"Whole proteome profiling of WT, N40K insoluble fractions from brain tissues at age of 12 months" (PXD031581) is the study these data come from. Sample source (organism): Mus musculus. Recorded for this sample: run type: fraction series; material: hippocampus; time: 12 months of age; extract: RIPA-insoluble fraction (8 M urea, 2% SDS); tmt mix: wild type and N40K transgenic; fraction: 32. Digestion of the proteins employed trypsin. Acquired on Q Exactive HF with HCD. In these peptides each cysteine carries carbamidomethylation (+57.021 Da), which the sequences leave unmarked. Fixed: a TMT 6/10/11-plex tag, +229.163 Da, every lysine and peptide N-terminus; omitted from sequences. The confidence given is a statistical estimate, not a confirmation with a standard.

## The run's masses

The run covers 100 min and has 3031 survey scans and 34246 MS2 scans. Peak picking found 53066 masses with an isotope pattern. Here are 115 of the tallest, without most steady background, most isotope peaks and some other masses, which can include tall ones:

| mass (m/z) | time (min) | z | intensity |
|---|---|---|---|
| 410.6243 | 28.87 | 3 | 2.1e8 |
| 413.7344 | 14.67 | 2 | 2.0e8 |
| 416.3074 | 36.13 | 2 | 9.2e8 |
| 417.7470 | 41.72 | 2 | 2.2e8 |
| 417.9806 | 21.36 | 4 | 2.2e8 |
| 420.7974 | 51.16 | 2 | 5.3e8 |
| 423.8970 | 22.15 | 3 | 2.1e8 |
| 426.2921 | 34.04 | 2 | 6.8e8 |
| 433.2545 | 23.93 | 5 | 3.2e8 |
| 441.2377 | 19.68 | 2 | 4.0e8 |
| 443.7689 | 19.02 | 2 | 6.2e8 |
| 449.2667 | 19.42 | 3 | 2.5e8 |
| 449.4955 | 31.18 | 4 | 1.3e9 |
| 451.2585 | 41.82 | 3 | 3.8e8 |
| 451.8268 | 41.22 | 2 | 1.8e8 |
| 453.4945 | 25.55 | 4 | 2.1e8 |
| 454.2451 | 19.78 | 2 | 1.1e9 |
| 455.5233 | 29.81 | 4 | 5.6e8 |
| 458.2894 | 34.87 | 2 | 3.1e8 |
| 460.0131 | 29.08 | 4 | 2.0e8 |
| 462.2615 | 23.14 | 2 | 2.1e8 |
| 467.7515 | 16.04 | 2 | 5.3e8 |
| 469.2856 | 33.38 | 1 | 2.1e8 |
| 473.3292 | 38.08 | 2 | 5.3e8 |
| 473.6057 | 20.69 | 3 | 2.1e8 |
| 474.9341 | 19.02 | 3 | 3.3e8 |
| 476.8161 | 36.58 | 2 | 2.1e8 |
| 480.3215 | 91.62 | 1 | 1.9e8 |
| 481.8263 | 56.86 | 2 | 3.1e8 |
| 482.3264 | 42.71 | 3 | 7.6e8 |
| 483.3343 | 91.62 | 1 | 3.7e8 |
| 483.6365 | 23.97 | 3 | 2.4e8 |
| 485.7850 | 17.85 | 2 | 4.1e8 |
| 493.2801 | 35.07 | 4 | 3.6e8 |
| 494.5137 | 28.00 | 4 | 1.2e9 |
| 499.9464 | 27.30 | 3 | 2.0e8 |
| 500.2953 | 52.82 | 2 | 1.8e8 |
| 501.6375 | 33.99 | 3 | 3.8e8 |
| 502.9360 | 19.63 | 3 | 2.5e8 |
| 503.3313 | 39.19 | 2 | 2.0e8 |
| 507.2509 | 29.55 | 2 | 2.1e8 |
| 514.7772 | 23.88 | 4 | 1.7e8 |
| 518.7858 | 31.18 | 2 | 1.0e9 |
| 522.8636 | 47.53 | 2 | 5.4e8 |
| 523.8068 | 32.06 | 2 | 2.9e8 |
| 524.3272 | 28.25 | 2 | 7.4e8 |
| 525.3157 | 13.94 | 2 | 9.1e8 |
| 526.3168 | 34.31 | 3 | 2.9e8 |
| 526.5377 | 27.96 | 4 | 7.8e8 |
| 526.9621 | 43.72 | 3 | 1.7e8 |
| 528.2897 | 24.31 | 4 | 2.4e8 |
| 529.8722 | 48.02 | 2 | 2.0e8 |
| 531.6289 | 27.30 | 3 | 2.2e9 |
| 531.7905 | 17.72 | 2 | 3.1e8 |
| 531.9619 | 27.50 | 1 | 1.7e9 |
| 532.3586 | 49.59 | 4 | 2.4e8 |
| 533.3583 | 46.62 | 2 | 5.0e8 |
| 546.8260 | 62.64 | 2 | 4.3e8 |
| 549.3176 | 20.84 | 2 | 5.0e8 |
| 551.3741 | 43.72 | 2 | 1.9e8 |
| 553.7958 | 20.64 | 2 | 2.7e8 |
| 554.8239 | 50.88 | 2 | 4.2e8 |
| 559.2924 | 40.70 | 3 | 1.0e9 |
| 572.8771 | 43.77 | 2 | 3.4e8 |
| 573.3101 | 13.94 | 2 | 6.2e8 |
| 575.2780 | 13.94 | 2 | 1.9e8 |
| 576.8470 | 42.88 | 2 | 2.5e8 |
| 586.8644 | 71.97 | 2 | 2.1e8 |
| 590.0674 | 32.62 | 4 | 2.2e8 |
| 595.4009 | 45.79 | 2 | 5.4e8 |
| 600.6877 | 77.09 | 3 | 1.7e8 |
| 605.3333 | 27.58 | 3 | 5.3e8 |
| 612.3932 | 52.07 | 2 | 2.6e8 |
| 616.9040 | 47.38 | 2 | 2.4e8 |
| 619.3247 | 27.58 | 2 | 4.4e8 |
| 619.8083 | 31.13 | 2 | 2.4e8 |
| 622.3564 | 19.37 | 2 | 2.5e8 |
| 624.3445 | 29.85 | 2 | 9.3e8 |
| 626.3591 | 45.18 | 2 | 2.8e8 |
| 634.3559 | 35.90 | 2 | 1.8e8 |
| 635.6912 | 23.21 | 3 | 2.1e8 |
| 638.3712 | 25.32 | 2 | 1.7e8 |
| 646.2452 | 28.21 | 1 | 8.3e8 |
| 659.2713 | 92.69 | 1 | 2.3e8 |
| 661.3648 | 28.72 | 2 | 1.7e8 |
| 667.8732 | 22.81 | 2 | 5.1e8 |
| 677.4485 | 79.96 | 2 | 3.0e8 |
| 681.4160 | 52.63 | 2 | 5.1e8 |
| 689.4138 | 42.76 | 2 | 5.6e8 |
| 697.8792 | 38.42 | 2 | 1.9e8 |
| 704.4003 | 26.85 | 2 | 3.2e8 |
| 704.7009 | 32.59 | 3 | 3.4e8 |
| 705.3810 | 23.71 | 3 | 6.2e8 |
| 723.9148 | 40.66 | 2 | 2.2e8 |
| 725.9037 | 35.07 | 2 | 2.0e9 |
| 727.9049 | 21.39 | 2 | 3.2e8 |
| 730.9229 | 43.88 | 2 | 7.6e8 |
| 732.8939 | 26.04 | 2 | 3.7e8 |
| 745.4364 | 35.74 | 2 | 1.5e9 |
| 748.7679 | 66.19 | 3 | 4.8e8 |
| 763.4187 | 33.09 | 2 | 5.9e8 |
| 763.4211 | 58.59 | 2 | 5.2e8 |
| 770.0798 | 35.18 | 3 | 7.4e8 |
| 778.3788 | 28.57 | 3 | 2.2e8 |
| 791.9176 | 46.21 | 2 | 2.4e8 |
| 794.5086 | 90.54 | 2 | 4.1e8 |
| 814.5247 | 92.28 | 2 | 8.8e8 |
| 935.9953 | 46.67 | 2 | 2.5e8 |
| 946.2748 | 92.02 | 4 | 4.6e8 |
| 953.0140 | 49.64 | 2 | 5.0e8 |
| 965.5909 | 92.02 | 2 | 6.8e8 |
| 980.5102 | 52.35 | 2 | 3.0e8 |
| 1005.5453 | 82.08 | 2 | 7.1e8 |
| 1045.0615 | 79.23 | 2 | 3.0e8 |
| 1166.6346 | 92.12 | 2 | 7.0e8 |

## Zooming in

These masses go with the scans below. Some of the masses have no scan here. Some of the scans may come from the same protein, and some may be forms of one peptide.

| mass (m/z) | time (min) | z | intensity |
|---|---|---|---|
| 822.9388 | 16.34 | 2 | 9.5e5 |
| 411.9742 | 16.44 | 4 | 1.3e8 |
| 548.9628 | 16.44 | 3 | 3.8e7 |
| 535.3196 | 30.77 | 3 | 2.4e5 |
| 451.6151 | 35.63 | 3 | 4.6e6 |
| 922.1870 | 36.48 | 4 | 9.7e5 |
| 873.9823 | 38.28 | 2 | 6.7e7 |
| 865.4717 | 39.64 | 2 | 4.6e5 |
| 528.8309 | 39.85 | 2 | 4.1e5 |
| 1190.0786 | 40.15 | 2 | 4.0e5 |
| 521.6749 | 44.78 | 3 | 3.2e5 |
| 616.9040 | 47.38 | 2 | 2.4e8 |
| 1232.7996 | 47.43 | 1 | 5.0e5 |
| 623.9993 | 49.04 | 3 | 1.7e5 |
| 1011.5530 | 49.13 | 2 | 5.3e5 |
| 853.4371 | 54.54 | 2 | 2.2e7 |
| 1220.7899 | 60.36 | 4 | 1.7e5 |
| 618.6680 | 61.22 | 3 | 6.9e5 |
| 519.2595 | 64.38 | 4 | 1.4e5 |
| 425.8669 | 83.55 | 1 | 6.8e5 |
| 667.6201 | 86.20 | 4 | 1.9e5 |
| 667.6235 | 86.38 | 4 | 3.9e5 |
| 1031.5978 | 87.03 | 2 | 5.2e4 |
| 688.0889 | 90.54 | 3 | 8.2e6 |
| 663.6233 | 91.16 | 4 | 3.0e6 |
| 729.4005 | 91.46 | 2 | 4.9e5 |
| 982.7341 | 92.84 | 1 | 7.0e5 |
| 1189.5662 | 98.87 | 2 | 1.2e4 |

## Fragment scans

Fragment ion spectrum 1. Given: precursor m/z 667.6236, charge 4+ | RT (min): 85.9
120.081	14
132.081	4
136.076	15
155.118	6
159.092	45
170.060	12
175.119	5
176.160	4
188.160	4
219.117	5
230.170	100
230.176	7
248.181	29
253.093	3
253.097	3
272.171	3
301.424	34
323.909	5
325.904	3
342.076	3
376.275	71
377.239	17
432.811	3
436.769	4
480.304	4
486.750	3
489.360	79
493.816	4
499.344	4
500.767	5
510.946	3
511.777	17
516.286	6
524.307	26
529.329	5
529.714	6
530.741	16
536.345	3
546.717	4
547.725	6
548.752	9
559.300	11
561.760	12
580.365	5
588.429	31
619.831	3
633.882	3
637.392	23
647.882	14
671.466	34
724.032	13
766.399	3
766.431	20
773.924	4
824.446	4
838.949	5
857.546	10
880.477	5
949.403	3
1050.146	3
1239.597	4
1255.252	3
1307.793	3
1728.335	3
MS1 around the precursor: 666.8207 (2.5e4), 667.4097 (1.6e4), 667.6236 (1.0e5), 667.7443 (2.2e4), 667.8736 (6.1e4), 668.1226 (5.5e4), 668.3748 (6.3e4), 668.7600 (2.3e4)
Ions assigned: y1 +K = 376.275, y2 +L = 489.360, y3 +V = 588.429, b1 +F = 377.239, b2 +F = 524.307, b3 +L = 637.392, b4 +E = 766.431, b5 +N = 880.477, b7^2+ +GK = 647.882, b9^2+ +HD = 773.924, b9^3+ = 516.286, b10^3+ +E = 559.300, y4-CH4SO = 671.466, y5-CH4SO = 857.546, HD internal = 253.093, NGK internal = 529.329, immonium F = 120.081, immonium W = 159.092, intact tag = 230.170
Best candidate: FFLENGKHDEAWM[Oxidation]VLK - very high
From: Synaptic vesicle glycoprotein 2A (Sv2a, Q9JIS5)

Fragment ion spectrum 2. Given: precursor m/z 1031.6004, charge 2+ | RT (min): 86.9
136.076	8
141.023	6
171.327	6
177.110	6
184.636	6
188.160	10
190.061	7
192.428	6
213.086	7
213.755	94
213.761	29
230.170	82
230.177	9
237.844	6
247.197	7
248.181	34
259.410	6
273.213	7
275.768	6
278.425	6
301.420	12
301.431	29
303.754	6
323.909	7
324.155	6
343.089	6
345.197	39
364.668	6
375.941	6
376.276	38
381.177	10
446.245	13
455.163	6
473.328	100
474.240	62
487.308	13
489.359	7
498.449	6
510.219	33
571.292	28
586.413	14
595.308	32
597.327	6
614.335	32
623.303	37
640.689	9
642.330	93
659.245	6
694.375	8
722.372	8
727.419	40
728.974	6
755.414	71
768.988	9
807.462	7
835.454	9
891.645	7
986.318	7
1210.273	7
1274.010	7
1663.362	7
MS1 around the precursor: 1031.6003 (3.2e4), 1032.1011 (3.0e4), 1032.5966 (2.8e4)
Ions assigned: y1 +K = 376.276, y2 +P = 473.328, y3 +L = 586.413, b1 +D = 345.197, b2 +E = 474.240, b3 +P = 571.292, b4 +A = 642.330, b5 +L = 755.414, a2 = 446.245, a4 = 614.335, a5 = 727.419, PPE internal = 324.155, PPEG internal = 381.177, PPEGE internal = 510.219, PPEGEL internal = 623.303, intact tag = 230.170
Best candidate: DEPALPPEGELVLPK - very high
From: NHS-like protein 2 (Nhsl2, B1AXH1)

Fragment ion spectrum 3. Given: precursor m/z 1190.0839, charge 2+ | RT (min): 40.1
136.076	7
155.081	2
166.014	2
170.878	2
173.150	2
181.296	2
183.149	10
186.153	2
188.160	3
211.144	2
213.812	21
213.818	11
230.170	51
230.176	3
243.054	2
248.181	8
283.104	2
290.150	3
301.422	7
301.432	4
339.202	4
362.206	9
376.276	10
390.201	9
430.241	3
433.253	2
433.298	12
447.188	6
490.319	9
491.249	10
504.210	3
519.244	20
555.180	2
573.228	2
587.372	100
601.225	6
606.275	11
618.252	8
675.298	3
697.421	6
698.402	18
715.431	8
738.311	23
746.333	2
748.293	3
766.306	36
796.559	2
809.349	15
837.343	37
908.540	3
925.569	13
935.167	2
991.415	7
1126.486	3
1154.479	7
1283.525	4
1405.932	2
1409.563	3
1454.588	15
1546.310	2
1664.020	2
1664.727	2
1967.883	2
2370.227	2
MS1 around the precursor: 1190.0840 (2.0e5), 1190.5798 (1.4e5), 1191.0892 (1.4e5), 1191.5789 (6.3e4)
Ions assigned: y1 +K = 376.276, y2 +G = 433.298, y3 +G = 490.319, y4 +P = 587.372, y5 +Q = 715.431, y7 +PI = 925.569, b1 +C = 390.201, b2 +E = 519.244, b3 +S = 606.275, b4 +C = 766.306, b5 +A = 837.343, b7 +PG = 991.415, b8 +Y = 1154.479, b9 +E = 1283.525, b11 +GN = 1454.588, b13 +PI = 1664.727, y5-NH3 = 698.402, y7-NH3 = 908.540, b4-H2O = 748.293, a1 = 362.206, a2 = 491.249, a4 = 738.311, a5 = 809.349, a8 = 1126.486, PG internal = 155.081, PI-CO internal = 183.149, PI internal = 211.144, PIQ internal = 339.202, PGYE internal = 447.188, PGYEG internal = 504.210, PGYEGN internal = 618.252, immonium Y = 136.076, intact tag = 230.170
Best candidate: CESCAPGYEGNPIQPGGK - very high
From: Basement membrane-specific heparan sulfate proteoglycan core protein (Hspg2, E9PZ16)

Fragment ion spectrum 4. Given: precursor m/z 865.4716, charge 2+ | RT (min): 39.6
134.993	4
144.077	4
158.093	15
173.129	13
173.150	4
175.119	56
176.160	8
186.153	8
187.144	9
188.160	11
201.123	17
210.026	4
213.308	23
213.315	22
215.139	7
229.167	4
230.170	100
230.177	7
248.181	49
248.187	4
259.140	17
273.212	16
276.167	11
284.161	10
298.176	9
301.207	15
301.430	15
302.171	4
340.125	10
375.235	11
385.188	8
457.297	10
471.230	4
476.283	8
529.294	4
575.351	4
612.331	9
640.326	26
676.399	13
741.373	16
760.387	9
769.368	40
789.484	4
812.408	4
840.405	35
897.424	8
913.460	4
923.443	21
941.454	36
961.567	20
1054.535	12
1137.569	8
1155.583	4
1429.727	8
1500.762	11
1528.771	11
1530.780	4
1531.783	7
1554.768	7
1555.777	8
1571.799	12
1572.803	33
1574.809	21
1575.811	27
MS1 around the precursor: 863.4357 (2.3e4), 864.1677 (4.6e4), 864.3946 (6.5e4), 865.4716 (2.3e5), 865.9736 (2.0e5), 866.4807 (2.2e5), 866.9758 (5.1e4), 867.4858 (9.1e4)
Ions assigned: y1 +R = 175.119, y2 +T = 276.167, y3 +V = 375.235, y4 +T = 476.283, y5 +V = 575.351, y6 +T = 676.399, y7 +I = 789.484, y9 +AT = 961.567, y14 = 1429.727, b1 +A = 301.207, b4 +GNG = 529.294, b5 +Q[Ammonia-loss] = 640.326, b6 +E = 769.368, b7 +A = 840.405, b8 +T = 941.454, b9 +I = 1054.535, b10 +T = 1155.583, y1-NH3 = 158.093, y2-NH3 = 259.140, b8-H2O = 923.443, b10-H2O = 1137.569, a1 = 273.212, a5 = 612.331, a6 = 741.373, a7 = 812.408, a8 = 913.460, TV-CO internal = 173.129, TI-CO internal = 187.144, TV internal = 201.123, TI internal = 215.139, TVT-H2O internal = 284.161, TVT internal = 302.171, GNGQ[Ammonia-loss] internal = 340.125, intact tag = 230.170
Best candidate: AGNGQ[Ammonia-loss]EATITVTVTR - moderate; else AGN[Ammonia-loss]GQEATITVTVTR - very low
Too few site-determining ions to place the modification firmly.
From: Basement membrane-specific heparan sulfate proteoglycan core protein (Hspg2, E9PZ16), if the peptide is right

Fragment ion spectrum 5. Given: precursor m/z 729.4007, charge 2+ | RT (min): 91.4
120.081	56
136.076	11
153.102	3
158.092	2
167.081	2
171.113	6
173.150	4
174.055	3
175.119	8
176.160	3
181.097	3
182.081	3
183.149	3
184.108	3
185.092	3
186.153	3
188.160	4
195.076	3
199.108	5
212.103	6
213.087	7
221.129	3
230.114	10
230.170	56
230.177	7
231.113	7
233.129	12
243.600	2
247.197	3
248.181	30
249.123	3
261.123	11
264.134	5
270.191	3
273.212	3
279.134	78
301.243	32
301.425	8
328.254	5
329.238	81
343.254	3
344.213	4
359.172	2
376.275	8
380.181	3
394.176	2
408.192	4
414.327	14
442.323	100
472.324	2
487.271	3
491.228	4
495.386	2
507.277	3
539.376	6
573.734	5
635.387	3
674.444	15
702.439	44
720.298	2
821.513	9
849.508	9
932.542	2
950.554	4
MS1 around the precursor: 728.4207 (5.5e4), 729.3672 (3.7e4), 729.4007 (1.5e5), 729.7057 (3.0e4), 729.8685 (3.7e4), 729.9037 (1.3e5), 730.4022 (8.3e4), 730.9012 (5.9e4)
Ions assigned: y1 +Y = 182.081, y2 +P = 279.134, y3 +T = 380.181, b1 +V = 329.238, b2 +I = 442.323, b3 +P = 539.376, b4 +Y = 702.439, b5 +F = 849.508, b6 +T = 950.554, y2-H2O = 261.123, b6-H2O = 932.542, a1 = 301.243, a2 = 414.327, a4 = 674.444, a5 = 821.513, TP-CO internal = 171.113, TP-H2O internal = 181.097, TP internal = 199.108, TQ-H2O internal = 212.103, FT-CO internal = 221.129, TQ internal = 230.114, FT-H2O internal = 231.113, FT internal = 249.123, PYF internal = 408.192, immonium F = 120.081, immonium Y = 136.076, intact tag = 230.170
Best candidate: VIPYFTQTPY - very high
From: Basement membrane-specific heparan sulfate proteoglycan core protein (Hspg2, E9PZ16)

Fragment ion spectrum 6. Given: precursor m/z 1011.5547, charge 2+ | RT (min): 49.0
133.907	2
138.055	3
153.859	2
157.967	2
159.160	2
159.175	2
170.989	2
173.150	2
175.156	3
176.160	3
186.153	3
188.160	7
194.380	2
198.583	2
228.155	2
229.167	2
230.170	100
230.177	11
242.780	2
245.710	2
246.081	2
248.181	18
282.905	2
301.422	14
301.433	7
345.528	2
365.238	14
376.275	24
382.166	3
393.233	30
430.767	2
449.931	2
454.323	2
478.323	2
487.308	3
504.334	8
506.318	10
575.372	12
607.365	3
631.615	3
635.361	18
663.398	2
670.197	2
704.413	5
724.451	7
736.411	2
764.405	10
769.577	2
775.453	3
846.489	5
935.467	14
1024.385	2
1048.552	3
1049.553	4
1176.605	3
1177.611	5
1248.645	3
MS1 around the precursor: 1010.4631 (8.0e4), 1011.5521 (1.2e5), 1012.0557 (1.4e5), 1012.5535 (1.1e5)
Ions assigned: y1 +K = 376.275, y2 +Q = 504.334, y3 +A = 575.372, y4 +E = 704.413, y5 +A = 775.453, y6 +A = 846.489, b1 +Y = 393.233, b2 +L = 506.318, b3 +E = 635.361, b4 +E = 764.405, b6 +GN = 935.467, b7 +I = 1048.552, b8 +Q = 1176.605, y2-NH3 = 487.308, a1 = 365.238, a2 = 478.323, a3 = 607.365, a4 = 736.411, intact tag = 230.170, b7 isotope = 1049.553
Best candidate: YLEEGNIQAAEAQK - very high
From: Oxysterol-binding protein (Osbpl7, A2A716)

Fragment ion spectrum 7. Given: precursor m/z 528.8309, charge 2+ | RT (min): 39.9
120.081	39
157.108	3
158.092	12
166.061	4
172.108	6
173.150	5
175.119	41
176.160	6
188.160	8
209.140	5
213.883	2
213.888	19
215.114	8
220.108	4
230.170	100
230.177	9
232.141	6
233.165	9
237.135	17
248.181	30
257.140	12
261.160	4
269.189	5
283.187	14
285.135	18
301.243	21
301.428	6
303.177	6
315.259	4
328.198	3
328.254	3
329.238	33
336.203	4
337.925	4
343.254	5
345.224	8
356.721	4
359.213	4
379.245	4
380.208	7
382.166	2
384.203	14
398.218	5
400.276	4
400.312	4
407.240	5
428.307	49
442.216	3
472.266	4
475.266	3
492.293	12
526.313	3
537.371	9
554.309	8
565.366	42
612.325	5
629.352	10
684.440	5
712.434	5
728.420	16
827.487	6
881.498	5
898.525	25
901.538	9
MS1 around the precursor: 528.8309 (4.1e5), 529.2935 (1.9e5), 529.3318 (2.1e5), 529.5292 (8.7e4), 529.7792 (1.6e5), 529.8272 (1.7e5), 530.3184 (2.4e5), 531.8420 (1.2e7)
Ions assigned: y1 +R = 175.119, y2 +G = 232.141, y3 +L = 345.224, y4 +F = 492.293, y5 +H = 629.352, y6 +V = 728.420, b1 +V = 329.238, b2 +V = 428.307, b3 +H = 565.366, b4 +F = 712.434, b4^2+ = 356.721, y1-H2O = 157.108, y1-NH3 = 158.092, y2-NH3 = 215.114, y3-NH3 = 328.198, y4-NH3 = 475.266, y5-NH3 = 612.325, a1 = 301.243, a2 = 400.312, a3 = 537.371, a4 = 684.440, VH-CO internal = 209.140, FL-CO internal = 233.165, VH internal = 237.135, HF-CO internal = 257.140, FL internal = 261.160, HF internal = 285.135, VHF internal = 384.203, HFL internal = 398.218, immonium F = 120.081, intact tag = 230.170
Best candidate: VVHFLGR - very high
From: Glycogenin-1 (Gyg1, Q9R062)

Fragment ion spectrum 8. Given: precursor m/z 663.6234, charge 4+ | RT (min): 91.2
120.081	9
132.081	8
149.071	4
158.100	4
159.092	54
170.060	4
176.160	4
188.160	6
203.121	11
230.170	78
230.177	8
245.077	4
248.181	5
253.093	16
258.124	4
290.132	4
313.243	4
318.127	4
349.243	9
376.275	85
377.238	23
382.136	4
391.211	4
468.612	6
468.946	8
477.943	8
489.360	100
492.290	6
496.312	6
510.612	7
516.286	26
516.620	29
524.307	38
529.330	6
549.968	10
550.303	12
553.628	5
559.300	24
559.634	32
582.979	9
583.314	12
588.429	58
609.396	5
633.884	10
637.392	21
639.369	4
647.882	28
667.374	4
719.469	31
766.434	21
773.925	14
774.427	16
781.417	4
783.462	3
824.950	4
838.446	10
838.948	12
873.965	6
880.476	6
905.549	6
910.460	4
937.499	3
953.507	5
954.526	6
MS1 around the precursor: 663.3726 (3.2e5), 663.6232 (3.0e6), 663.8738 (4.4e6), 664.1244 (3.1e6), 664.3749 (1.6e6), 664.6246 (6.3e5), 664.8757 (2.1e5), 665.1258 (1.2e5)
Against scan 1, this peptide measures about 16.00 Da lighter. Shared peaks include scan 1's b5, b7^2+, b9^2+, b9^3+, b10^3+, y1, y2 and y3.
Ions assigned: y1 +K = 376.275, y2 +L = 489.360, y3 +V = 588.429, y4 +M = 719.469, y5 +W = 905.549, b1 +F = 377.238, b2 +F = 524.307, b3 +L = 637.392, b4 +E = 766.434, b5 +N = 880.476, b6 +G = 937.499, b7^2+ +K = 647.882, b8^3+ +H = 477.943, b9^2+ +D = 773.925, b9^3+ = 516.286, b10^2+ +E = 838.446, b10^3+ = 559.300, b11^2+ +A = 873.965, b11^3+ = 582.979, b7-NH3^2+ = 639.369, a1 = 349.243, a2 = 496.312, a3 = 609.396, DE internal = 245.077, HD internal = 253.093, AW internal = 258.124, WM-CO internal = 290.132, WM internal = 318.127, HDE internal = 382.136, NGK internal = 529.330, GKHD internal = 667.374, immonium F = 120.081, immonium W = 159.092, intact tag = 230.170, b9^3+ isotope = 516.620, b10^3+ isotope = 559.634, b11^3+ isotope = 583.314, b9^2+ isotope = 774.427, b10^2+ isotope = 838.948
Best candidate: FFLENGKHDEAWMVLK - very high
From: Synaptic vesicle glycoprotein 2A (Sv2a, Q9JIS5)

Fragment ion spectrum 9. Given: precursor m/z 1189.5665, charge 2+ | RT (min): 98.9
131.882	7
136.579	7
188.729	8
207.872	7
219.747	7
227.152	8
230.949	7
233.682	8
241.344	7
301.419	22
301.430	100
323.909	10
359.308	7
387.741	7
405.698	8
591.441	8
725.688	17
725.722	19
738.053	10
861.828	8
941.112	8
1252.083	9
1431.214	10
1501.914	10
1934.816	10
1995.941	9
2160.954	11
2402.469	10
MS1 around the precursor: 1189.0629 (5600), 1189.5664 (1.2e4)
Ions assigned: none made
Best candidate: no peptide assigned

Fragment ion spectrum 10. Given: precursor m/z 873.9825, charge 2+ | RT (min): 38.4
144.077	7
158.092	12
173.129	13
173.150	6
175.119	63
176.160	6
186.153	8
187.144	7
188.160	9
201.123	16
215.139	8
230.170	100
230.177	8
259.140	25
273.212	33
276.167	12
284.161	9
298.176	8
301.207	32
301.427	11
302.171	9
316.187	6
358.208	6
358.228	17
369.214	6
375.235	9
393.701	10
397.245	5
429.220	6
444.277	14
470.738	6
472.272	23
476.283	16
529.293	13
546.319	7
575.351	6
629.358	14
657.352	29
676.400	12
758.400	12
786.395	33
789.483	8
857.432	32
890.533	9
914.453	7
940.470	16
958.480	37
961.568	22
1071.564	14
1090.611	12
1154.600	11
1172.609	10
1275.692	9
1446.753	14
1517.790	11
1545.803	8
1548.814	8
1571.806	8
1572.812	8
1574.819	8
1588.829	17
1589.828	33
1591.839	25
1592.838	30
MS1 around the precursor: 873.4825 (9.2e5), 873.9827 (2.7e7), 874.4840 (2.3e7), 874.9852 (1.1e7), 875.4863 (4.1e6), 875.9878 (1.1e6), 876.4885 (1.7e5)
Ions assigned: y1 +R = 175.119, y2 +T = 276.167, y3 +V = 375.235, y4 +T = 476.283, y5 +V = 575.351, y6 +T = 676.400, y7 +I = 789.483, y8 +T = 890.533, y9 +A = 961.568, y10 +E = 1090.611, y12 +GQ = 1275.692, y14 +GN = 1446.753, b1 +A = 301.207, b2 +G = 358.228, b3 +N = 472.272, b4 +G = 529.293, b5 +Q = 657.352, b6 +E = 786.395, b7 +A = 857.432, b8 +T = 958.480, b9 +I = 1071.564, b10 +T = 1172.609, y1-NH3 = 158.092, y2-NH3 = 259.140, y3-NH3 = 358.208, b8-H2O = 940.470, b10-H2O = 1154.600, a1 = 273.212, a3 = 444.277, a5 = 629.358, a6 = 758.400, TV-CO internal = 173.129, TI-CO internal = 187.144, TV internal = 201.123, TI internal = 215.139, TVT-H2O internal = 284.161, TIT-H2O internal = 298.176, TVT internal = 302.171, TIT internal = 316.187, intact tag = 230.170
Best candidate: AGNGQEATITVTVTR - very high
From: Basement membrane-specific heparan sulfate proteoglycan core protein (Hspg2, E9PZ16)

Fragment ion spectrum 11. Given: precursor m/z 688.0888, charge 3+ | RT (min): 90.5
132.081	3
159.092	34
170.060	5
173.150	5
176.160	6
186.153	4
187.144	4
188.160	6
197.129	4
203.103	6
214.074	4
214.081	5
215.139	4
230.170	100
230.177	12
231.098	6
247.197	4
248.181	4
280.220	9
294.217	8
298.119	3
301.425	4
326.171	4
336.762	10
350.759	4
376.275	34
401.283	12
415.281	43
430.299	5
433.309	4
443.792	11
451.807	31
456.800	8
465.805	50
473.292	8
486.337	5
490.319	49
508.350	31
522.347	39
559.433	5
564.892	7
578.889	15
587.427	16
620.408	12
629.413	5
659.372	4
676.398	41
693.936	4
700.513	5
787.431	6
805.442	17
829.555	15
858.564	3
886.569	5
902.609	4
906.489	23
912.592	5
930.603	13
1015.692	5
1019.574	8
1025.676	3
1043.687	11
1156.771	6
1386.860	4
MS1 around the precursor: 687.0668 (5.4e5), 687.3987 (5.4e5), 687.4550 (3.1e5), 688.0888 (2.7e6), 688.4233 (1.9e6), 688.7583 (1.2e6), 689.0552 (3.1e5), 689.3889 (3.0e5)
Ions assigned: y1 +K = 376.275, y2 +N = 490.319, y3 +W = 676.398, y4 +E = 805.442, y5 +T = 906.489, y6 +L = 1019.574, b1 +K = 587.427, b1^2+ = 294.217, b2 +I = 700.513, b2^2+ = 350.759, b3 +E = 829.555, b3^2+ = 415.281, b4 +T = 930.603, b4^2+ = 465.805, b5 +L = 1043.687, b5^2+ = 522.347, b6 +L = 1156.771, b6^2+ = 578.889, b7^2+ +T = 629.413, b8 +E = 1386.860, b8^2+ = 693.936, y2-NH3 = 473.292, y3-NH3 = 659.372, y4-H2O = 787.431, b4-H2O = 912.592, b4-H2O^2+ = 456.800, b5-H2O = 1025.676, b7-H2O^2+ = 620.408, a1 = 559.433, a4 = 902.609, a5 = 1015.692, TL-CO internal = 187.144, TL-H2O internal = 197.129, ET-CO internal = 203.103, TL internal = 215.139, ET internal = 231.098, immonium W = 159.092, intact tag = 230.170
Best candidate: KIETLLTEWNK - very high
From: DmX-like protein 2 (Dmxl2, Q8BPN8)

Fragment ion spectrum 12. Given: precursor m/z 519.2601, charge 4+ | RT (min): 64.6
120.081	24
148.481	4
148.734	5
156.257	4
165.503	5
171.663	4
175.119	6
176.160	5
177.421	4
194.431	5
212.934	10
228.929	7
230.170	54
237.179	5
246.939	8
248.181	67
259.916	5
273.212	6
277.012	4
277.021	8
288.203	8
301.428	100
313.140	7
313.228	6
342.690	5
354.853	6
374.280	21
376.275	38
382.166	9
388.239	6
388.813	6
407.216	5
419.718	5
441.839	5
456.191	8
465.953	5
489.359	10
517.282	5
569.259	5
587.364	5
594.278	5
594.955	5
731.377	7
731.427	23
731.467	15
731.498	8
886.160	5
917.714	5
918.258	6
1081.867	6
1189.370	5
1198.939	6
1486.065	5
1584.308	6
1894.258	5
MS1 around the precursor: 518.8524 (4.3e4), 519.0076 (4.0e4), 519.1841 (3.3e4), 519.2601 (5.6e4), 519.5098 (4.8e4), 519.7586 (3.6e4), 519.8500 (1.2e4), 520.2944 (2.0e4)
Ions assigned: none made
Best candidate: unknown

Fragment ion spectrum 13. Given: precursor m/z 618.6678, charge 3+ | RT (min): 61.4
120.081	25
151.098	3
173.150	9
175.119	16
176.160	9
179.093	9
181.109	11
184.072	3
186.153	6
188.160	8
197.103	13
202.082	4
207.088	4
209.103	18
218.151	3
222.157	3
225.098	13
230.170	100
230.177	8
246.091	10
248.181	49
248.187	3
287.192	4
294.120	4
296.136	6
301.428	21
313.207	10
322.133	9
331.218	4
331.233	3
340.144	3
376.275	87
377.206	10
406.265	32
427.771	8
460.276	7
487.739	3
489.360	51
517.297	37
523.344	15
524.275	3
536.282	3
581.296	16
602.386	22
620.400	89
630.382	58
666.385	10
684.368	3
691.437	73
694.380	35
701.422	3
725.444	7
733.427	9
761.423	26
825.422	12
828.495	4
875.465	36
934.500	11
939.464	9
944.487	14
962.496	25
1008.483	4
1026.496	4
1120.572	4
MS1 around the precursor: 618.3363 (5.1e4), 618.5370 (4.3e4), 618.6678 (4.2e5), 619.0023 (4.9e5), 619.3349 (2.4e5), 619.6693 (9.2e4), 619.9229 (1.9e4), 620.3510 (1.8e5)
Ions assigned: y1 +K = 376.275, y2 +L = 489.360, y3 +M = 620.400, y4 +A = 691.437, y5 +H = 828.495, b1 +M[Oxidation] = 377.206, b2 +F = 524.275, b3 +G = 581.296, b4 +L = 694.380, b5 +M = 825.422, b6 +N = 939.464, b7 +S = 1026.496, y3-H2O = 602.386, b2-CH4SO = 460.276, b3-CH4SO = 517.297, b4-CH4SO = 630.382, b5-CH4SO = 761.423, b6-CH4SO = 875.465, b7-CH4SO = 962.496, b7-H2O = 1008.483, a4 = 666.385, SHA internal = 296.136, HAM internal = 340.144, immonium F = 120.081, intact tag = 230.170
Best candidate: M[Oxidation]FGLMNSHAMLK - very high
From: Basement membrane-specific heparan sulfate proteoglycan core protein (Hspg2, E9PZ16)

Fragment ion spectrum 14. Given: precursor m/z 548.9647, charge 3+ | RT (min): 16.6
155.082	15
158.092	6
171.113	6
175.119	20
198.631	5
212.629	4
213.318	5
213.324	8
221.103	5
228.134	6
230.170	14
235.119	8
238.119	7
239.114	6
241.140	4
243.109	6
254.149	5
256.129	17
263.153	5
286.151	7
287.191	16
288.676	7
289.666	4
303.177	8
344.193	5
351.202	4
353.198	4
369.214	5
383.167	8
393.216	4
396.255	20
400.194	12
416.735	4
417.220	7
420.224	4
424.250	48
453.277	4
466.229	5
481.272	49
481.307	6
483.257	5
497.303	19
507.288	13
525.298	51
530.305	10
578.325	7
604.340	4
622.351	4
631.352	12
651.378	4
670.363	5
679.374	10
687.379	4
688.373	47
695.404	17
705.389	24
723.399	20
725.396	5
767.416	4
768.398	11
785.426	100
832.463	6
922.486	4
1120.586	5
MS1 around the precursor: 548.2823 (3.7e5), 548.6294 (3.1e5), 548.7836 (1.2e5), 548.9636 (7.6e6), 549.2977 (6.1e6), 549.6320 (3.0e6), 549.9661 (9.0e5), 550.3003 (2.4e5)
Ions assigned: y1 +R = 175.119, y2 +Q = 303.177, y3 +N = 417.220, y4 +L = 530.305, y5 +T = 631.352, y6 +G = 688.373, y7 +P = 785.426, y7^2+ = 393.216, y8 +H = 922.486, y10 +PT = 1120.586, b1 +G = 287.191, b2 +H = 424.250, b2^2+ = 212.629, b3 +T = 525.298, b3^2+ = 263.153, b4 +P = 622.351, b5 +T = 723.399, y1-NH3 = 158.092, y2-NH3 = 286.151, y3-NH3 = 400.194, y6-H2O = 670.363, y7-H2O = 767.416, y7-NH3 = 768.398, b3-H2O = 507.288, b3-H2O^2+ = 254.149, b4-H2O = 604.340, b5-H2O = 705.389, b5-H2O^2+ = 353.198, a2 = 396.255, a3 = 497.303, a5 = 695.404, PG internal = 155.082, HT-H2O internal = 221.103, LN internal = 228.134, HP internal = 235.119, PGT-H2O internal = 238.119, HT internal = 239.114, NQ internal = 243.109, PGT internal = 256.129, PGTL internal = 369.214, PGTLN internal = 483.257, intact tag = 230.170
Best candidate: GHTPTHPGTLNQR - very high
From: Basement membrane-specific heparan sulfate proteoglycan core protein (Hspg2, E9PZ16)

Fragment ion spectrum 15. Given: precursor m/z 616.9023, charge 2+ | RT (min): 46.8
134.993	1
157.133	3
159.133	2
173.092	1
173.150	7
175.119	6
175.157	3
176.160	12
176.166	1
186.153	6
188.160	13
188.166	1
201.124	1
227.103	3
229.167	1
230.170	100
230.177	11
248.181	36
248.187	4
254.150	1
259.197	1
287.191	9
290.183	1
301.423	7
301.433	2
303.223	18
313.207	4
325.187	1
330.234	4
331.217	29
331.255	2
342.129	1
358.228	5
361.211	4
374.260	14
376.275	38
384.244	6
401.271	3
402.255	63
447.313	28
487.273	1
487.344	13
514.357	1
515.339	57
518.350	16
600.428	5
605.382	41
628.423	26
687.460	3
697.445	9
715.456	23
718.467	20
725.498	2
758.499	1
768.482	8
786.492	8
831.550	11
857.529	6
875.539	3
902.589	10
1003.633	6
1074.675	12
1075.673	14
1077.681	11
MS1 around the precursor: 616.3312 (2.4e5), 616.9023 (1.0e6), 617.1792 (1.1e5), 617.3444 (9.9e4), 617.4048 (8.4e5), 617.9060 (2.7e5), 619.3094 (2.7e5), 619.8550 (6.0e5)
Ions assigned: y1 +K = 376.275, y2 +A = 447.313, y3 +A = 518.350, y4 +S = 605.382, y5 +L = 718.467, y6 +L = 831.550, y7 +A = 902.589, b1 +T = 331.217, b2 +A = 402.255, b3 +L = 515.339, b4 +L = 628.423, b5 +S = 715.456, b6 +A = 786.492, b7 +A = 857.529, b2-H2O = 384.244, b5-H2O = 697.445, b6-H2O = 768.482, a1 = 303.223, a2 = 374.260, a3 = 487.344, a4 = 600.428, a5 = 687.460, a6 = 758.499, LS internal = 201.124, intact tag = 230.170
Best candidate: TALLSAAK - very high
From: Diacylglycerol lipase-alpha (Dagla, Q6WQJ1)

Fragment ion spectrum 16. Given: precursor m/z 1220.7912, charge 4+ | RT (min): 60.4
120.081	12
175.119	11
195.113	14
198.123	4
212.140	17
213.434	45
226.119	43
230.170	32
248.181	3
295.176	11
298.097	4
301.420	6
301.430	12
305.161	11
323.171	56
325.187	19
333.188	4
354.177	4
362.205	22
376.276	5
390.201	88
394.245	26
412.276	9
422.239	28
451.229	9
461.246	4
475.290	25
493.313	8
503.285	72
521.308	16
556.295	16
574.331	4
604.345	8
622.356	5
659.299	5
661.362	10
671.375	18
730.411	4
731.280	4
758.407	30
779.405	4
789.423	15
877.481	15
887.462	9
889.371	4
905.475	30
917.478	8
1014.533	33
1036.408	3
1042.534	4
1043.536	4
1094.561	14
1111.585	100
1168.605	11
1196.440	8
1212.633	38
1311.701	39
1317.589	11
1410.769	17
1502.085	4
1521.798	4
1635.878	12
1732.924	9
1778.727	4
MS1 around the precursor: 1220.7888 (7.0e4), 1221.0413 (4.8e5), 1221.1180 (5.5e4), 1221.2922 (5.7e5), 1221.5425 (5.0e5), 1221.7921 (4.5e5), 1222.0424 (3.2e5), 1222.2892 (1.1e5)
Ions assigned: y1 +R = 175.119, y3 +AS = 333.188, y4 +Q = 461.246, y5 +I = 574.331, y6 +S = 661.362, y7 +Q = 789.423, y8 +Q = 917.478, y9 +P = 1014.533, y10 +P = 1111.585, y10^2+ = 556.295, y11 +T = 1212.633, y12 +V = 1311.701, y13 +V = 1410.769, y15 +PQ = 1635.878, y16 +P = 1732.924, b1 +C = 390.201, b2 +I = 503.285, b4 +PA = 671.375, b5 +S = 758.407, b6 +F = 905.475, b7 +H = 1042.534, b9 +CD = 1317.589, b9^2+ = 659.299, b13^2+ = 889.371, y10-NH3 = 1094.561, y14-NH3 = 1521.798, b6-H2O = 887.462, a1 = 362.205, a2 = 475.290, a5 = 730.411, a6 = 877.481, PP internal = 195.113, PQ-CO internal = 198.123, PQ internal = 226.119, HC internal = 298.097, PPQ internal = 323.171, PQV internal = 325.187, PQQ internal = 354.177, PPQV internal = 422.239, PPQQ internal = 451.229, PPQVV internal = 521.308, PPQVVT internal = 622.356, immonium F = 120.081, intact tag = 230.170, b7 isotope = 1043.536
Best candidate: CIPASFHCDEESDCPDRSDEFGCM[Oxidation]PPQVVTPPQQSIQASR - very high
From: Basement membrane-specific heparan sulfate proteoglycan core protein (Hspg2, E9PZ16)

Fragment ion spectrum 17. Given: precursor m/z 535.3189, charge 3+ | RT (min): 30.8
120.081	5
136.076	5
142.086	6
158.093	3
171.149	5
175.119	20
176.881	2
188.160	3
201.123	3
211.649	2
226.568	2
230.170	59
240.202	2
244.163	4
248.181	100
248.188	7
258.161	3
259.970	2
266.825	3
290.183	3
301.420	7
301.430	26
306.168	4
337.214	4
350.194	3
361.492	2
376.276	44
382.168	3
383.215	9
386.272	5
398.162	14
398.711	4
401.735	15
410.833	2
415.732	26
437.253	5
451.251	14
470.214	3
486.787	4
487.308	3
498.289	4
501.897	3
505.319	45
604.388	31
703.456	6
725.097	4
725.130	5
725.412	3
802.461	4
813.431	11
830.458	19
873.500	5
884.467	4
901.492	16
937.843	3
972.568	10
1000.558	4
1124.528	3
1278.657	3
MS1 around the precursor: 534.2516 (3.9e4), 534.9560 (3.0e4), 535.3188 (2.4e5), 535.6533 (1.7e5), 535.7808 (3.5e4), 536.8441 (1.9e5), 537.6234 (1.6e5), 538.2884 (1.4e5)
Ions assigned: y1 +K = 376.276, y2 +E = 505.319, y3 +V = 604.388, y4 +V = 703.456, b1 +R = 386.272, b2^2+ +E = 258.161, b5 +VSE = 830.458, b5^2+ = 415.732, b6 +A = 901.492, b6^2+ = 451.251, b7 +V = 1000.558, y2-H2O = 487.308, y7-H2O^2+ = 486.787, b2-NH3 = 498.289, b5-NH3 = 813.431, b6-NH3 = 884.467, a5 = 802.461, a6 = 873.500, a7 = 972.568, intact tag = 230.170
Best candidate: REVSEAVVEK - very high
From: Basement membrane-specific heparan sulfate proteoglycan core protein (Hspg2, E9PZ16)

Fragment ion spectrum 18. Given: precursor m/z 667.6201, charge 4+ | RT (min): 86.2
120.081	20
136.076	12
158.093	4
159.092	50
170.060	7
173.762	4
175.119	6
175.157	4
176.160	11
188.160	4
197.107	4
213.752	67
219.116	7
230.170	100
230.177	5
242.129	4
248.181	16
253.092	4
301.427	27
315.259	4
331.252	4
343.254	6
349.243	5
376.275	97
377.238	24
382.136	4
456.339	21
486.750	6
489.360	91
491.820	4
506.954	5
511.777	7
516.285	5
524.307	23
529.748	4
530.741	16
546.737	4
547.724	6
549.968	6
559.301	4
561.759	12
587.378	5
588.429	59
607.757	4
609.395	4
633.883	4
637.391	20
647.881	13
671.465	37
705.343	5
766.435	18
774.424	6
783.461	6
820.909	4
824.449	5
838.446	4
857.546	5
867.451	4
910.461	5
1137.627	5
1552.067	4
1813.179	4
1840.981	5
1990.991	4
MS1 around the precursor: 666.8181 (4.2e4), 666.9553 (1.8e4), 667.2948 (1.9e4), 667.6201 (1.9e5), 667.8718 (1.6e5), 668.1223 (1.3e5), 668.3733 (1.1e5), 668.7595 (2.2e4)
The same precursor as scan 1 and at about the same time. The peaks in common include scan 1's b3, b4, b7^2+, b9^3+, b10^3+, y1, y2 and y3.
Ions assigned: y1 +K = 376.275, y2 +L = 489.360, y3 +V = 588.429, b1 +F = 377.238, b2 +F = 524.307, b3 +L = 637.391, b4 +E = 766.435, b7^2+ +NGK = 647.881, b9^3+ +HD = 516.285, b10^2+ +E = 838.446, b10^3+ = 559.301, y4-CH4SO = 671.465, y5-CH4SO = 857.546, a1 = 349.243, a3 = 609.395, HD internal = 253.092, HDE internal = 382.136, immonium F = 120.081, immonium W = 159.092, intact tag = 230.170
Best candidate: FFLENGKHDEAWM[Oxidation]VLK - very high
From: Synaptic vesicle glycoprotein 2A (Sv2a, Q9JIS5)

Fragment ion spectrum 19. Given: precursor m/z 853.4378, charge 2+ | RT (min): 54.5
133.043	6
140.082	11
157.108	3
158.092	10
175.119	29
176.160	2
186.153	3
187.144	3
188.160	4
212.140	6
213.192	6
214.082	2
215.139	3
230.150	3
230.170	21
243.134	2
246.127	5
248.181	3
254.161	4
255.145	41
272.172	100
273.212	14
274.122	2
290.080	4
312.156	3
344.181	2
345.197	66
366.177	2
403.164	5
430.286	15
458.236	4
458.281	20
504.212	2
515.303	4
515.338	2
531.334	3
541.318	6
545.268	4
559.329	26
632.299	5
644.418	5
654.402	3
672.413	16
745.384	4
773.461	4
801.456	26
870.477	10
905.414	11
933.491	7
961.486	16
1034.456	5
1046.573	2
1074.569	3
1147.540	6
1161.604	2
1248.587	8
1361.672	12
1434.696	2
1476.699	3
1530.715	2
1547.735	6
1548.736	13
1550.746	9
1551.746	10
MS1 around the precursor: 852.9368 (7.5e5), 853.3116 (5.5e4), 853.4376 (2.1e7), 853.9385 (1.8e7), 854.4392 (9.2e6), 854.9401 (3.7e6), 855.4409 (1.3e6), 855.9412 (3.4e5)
Ions assigned: y1 +R = 175.119, y2 +P = 272.172, y4 +GE = 458.236, y5 +S = 545.268, y6 +S = 632.299, y7 +I = 745.384, y8 +C = 905.414, y9 +E = 1034.456, y10 +L = 1147.540, y11 +T = 1248.587, y12 +I = 1361.672, b1 +D = 345.197, b2 +I = 458.281, b3 +T = 559.329, b4 +L = 672.413, b5 +E = 801.456, b6 +C = 961.486, b7 +I = 1074.569, b8 +S = 1161.604, b11 +SGE = 1434.696, y1-H2O = 157.108, y1-NH3 = 158.092, y2-H2O = 254.161, y2-NH3 = 255.145, b3-H2O = 541.318, b4-H2O = 654.402, a2 = 430.286, a3 = 531.334, a4 = 644.418, a5 = 773.461, a6 = 933.491, a7 = 1046.573, IT-CO internal = 187.144, IT internal = 215.139, LE internal = 243.134, CI-CO internal = 246.127, CI internal = 274.122, EC internal = 290.080, TLE internal = 344.181, LEC internal = 403.164, TLEC internal = 504.212, immonium C(cam) = 133.043, intact tag = 230.170
Best candidate: DITLECISSGEPR - very high
From: Basement membrane-specific heparan sulfate proteoglycan core protein (Hspg2, E9PZ16)

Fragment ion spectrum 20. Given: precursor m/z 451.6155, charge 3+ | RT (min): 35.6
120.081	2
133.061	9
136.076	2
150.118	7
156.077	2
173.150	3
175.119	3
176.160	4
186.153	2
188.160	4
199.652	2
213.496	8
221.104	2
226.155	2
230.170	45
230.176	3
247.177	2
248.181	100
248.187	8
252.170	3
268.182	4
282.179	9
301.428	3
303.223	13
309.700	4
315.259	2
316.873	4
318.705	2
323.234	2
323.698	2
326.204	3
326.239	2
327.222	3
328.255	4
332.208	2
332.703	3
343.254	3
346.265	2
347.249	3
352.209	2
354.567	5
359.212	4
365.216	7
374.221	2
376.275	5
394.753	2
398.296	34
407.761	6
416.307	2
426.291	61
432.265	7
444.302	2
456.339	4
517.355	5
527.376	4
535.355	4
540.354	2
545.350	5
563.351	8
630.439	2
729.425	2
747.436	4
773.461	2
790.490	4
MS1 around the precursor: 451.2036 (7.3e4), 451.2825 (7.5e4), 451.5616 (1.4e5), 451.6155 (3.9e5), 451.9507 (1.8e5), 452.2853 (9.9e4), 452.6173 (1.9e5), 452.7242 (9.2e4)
Ions assigned: none made
Best candidate: no confident match

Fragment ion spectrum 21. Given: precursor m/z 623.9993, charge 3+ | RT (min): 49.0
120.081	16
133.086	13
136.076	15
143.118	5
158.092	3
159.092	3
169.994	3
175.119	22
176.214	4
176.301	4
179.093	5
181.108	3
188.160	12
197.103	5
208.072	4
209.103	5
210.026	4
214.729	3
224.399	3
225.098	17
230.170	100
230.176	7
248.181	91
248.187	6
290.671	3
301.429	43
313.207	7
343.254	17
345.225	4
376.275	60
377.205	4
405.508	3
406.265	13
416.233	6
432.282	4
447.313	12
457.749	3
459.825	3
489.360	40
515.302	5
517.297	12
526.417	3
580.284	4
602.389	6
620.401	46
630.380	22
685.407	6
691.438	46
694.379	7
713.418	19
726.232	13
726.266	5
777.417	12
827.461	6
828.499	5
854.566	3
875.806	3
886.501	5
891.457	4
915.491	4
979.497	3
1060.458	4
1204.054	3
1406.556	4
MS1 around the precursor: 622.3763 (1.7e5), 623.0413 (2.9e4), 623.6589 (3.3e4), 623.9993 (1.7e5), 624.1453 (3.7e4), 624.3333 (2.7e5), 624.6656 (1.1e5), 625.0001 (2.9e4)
Relative to scan 13, the neutral mass is about 15.99 Da heavier. Recurring here: that scan's b1, b4, y1, y2, y3, y4 and y5.
Ions assigned: y1 +K = 376.275, y2 +L = 489.360, y3 +M = 620.401, y4 +A = 691.438, y5 +H = 828.499, b1 +M[Oxidation] = 377.205, b4 +FGL = 694.379, y3-H2O = 602.389, b3-CH4SO = 517.297, b4-CH4SO = 630.380, b5-CH4SO = 777.417, b6-CH4SO = 891.457, immonium F = 120.081, intact tag = 230.170
Best candidate: M[Oxidation]FGLM[Oxidation]NSHAMLK - very high
From: Basement membrane-specific heparan sulfate proteoglycan core protein (Hspg2, E9PZ16)

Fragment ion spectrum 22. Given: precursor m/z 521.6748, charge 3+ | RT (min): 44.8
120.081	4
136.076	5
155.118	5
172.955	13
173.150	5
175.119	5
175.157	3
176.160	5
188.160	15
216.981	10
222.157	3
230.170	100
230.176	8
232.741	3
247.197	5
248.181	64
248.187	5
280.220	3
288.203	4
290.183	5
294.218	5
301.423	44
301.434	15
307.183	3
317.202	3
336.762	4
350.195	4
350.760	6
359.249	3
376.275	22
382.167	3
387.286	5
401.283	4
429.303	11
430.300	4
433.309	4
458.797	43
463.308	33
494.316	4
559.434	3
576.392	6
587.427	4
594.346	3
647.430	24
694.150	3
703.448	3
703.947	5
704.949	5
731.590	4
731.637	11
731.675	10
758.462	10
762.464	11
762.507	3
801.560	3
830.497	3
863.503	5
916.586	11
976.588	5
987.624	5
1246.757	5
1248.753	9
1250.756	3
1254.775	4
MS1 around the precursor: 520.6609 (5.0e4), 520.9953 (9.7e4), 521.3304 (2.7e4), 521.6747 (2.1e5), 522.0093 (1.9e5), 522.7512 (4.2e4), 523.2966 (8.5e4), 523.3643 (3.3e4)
Ions assigned: y1 +K = 376.275, y2 +S = 463.308, y3 +L = 576.392, y4 +A = 647.430, y6 +TN[Deamidated] = 863.503, y7 +L = 976.588, b1 +K = 587.427, b1^2+ = 294.218, b2^2+ +L = 350.760, b3 +T = 801.560, b3^2+ = 401.283, b4 +N[Deamidated] = 916.586, b4^2+ = 458.797, b5 +A = 987.624, b5^2+ = 494.316, y1-NH3 = 359.249, a1 = 559.434, intact tag = 230.170
Best candidate: KLTN[Deamidated]ALSK - very high
From: Dystrobrevin alpha (Dtna, Q9D2N4)

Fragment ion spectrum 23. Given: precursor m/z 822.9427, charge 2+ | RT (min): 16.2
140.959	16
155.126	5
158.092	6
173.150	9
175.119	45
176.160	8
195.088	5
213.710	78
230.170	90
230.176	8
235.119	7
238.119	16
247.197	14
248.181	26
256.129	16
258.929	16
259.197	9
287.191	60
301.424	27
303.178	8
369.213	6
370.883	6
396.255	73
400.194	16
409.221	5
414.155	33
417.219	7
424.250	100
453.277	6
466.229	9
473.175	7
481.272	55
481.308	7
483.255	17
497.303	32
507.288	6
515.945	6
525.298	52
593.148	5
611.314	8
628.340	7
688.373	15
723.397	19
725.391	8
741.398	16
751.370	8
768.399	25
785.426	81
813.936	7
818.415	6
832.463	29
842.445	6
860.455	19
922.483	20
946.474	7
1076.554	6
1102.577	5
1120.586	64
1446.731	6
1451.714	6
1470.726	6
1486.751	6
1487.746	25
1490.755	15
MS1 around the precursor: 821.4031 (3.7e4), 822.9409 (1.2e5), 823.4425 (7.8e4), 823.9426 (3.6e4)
Same neutral mass as scan 14, in a different charge state and at about the same time. The peaks in common include scan 14's b5, y1, y2, y3, y6, y7, y8 and y10.
Ions assigned: y1 +R = 175.119, y2 +Q = 303.178, y3 +N = 417.219, y6 +GTL = 688.373, y7 +P = 785.426, y8 +H = 922.483, y10 +PT = 1120.586, y11^2+ +T = 611.314, b1 +G = 287.191, b2 +H = 424.250, b3 +T = 525.298, b5 +PT = 723.397, b6 +H = 860.455, y1-NH3 = 158.092, y3-NH3 = 400.194, y7-NH3 = 768.399, y10-H2O = 1102.577, b3-H2O = 507.288, b6-H2O = 842.445, a1 = 259.197, a2 = 396.255, a3 = 497.303, a6 = 832.463, prec-H2O^2+ = 813.936, HP internal = 235.119, PGT-H2O internal = 238.119, PGT internal = 256.129, PGTL internal = 369.213, PGTLN internal = 483.255, intact tag = 230.170
Best candidate: GHTPTHPGTLNQR - very high
From: Basement membrane-specific heparan sulfate proteoglycan core protein (Hspg2, E9PZ16)

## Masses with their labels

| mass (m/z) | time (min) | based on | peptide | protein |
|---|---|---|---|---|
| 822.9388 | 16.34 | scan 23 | GHTPTHPGTLNQR | Hspg2 |
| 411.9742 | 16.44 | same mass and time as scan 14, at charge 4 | GHTPTHPGTLNQR | Hspg2 |
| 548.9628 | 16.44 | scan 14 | GHTPTHPGTLNQR | Hspg2 |
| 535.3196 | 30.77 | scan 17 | REVSEAVVEK | Hspg2 |
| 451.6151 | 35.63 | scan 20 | unknown | - |
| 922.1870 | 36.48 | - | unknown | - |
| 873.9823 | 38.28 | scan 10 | AGNGQEATITVTVTR | Hspg2 |
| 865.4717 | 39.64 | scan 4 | AGNGQ[Ammonia-loss]EATITVTVTR (uncertain) | Hspg2, if the peptide is right |
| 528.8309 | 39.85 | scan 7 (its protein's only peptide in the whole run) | VVHFLGR | Gyg1 (rests on one peptide) |
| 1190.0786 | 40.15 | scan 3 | CESCAPGYEGNPIQPGGK | Hspg2 |
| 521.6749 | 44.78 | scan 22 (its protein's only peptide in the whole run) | KLTN[Deamidated]ALSK | Dtna (rests on one peptide) |
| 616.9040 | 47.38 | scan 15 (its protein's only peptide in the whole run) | TALLSAAK | Dagla (rests on one peptide) |
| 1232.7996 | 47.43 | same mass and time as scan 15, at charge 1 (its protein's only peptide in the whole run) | TALLSAAK | Dagla (rests on one peptide) |
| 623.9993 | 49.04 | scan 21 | M[Oxidation]FGLM[Oxidation]NSHAMLK | Hspg2 |
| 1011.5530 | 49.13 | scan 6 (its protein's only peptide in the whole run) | YLEEGNIQAAEAQK | Osbpl7 (rests on one peptide) |
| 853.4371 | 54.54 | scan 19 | DITLECISSGEPR | Hspg2 |
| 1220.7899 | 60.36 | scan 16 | CIPASFHCDEESDCPDRSDEFGCM[Oxidation]PPQVVTPPQQSIQASR | Hspg2 |
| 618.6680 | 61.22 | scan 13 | M[Oxidation]FGLMNSHAMLK | Hspg2 |
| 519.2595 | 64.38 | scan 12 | unknown | - |
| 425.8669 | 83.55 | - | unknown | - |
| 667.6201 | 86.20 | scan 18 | FFLENGKHDEAWM[Oxidation]VLK | Sv2a |
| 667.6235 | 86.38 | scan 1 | FFLENGKHDEAWM[Oxidation]VLK | Sv2a |
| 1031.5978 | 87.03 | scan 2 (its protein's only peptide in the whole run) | DEPALPPEGELVLPK | Nhsl2 (rests on one peptide) |
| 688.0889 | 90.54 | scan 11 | KIETLLTEWNK | Dmxl2 |
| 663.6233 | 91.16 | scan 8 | FFLENGKHDEAWMVLK | Sv2a |
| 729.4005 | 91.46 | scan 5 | VIPYFTQTPY | Hspg2 |
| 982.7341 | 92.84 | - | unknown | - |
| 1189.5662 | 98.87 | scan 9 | unknown | - |

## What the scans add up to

- Scans 3, 5, 10, 13, 14, 16, 17, 19, 21 and 23: 8 peptides of Basement membrane-specific heparan sulfate proteoglycan core protein (Hspg2, E9PZ16). These scans cover residues 109-118, 381-420, 648-660, 851-868, 2313-2327, 3126-3138, 3156-3167 and 3658-3667 of its 4383 residues. Scan 4 may belong here too.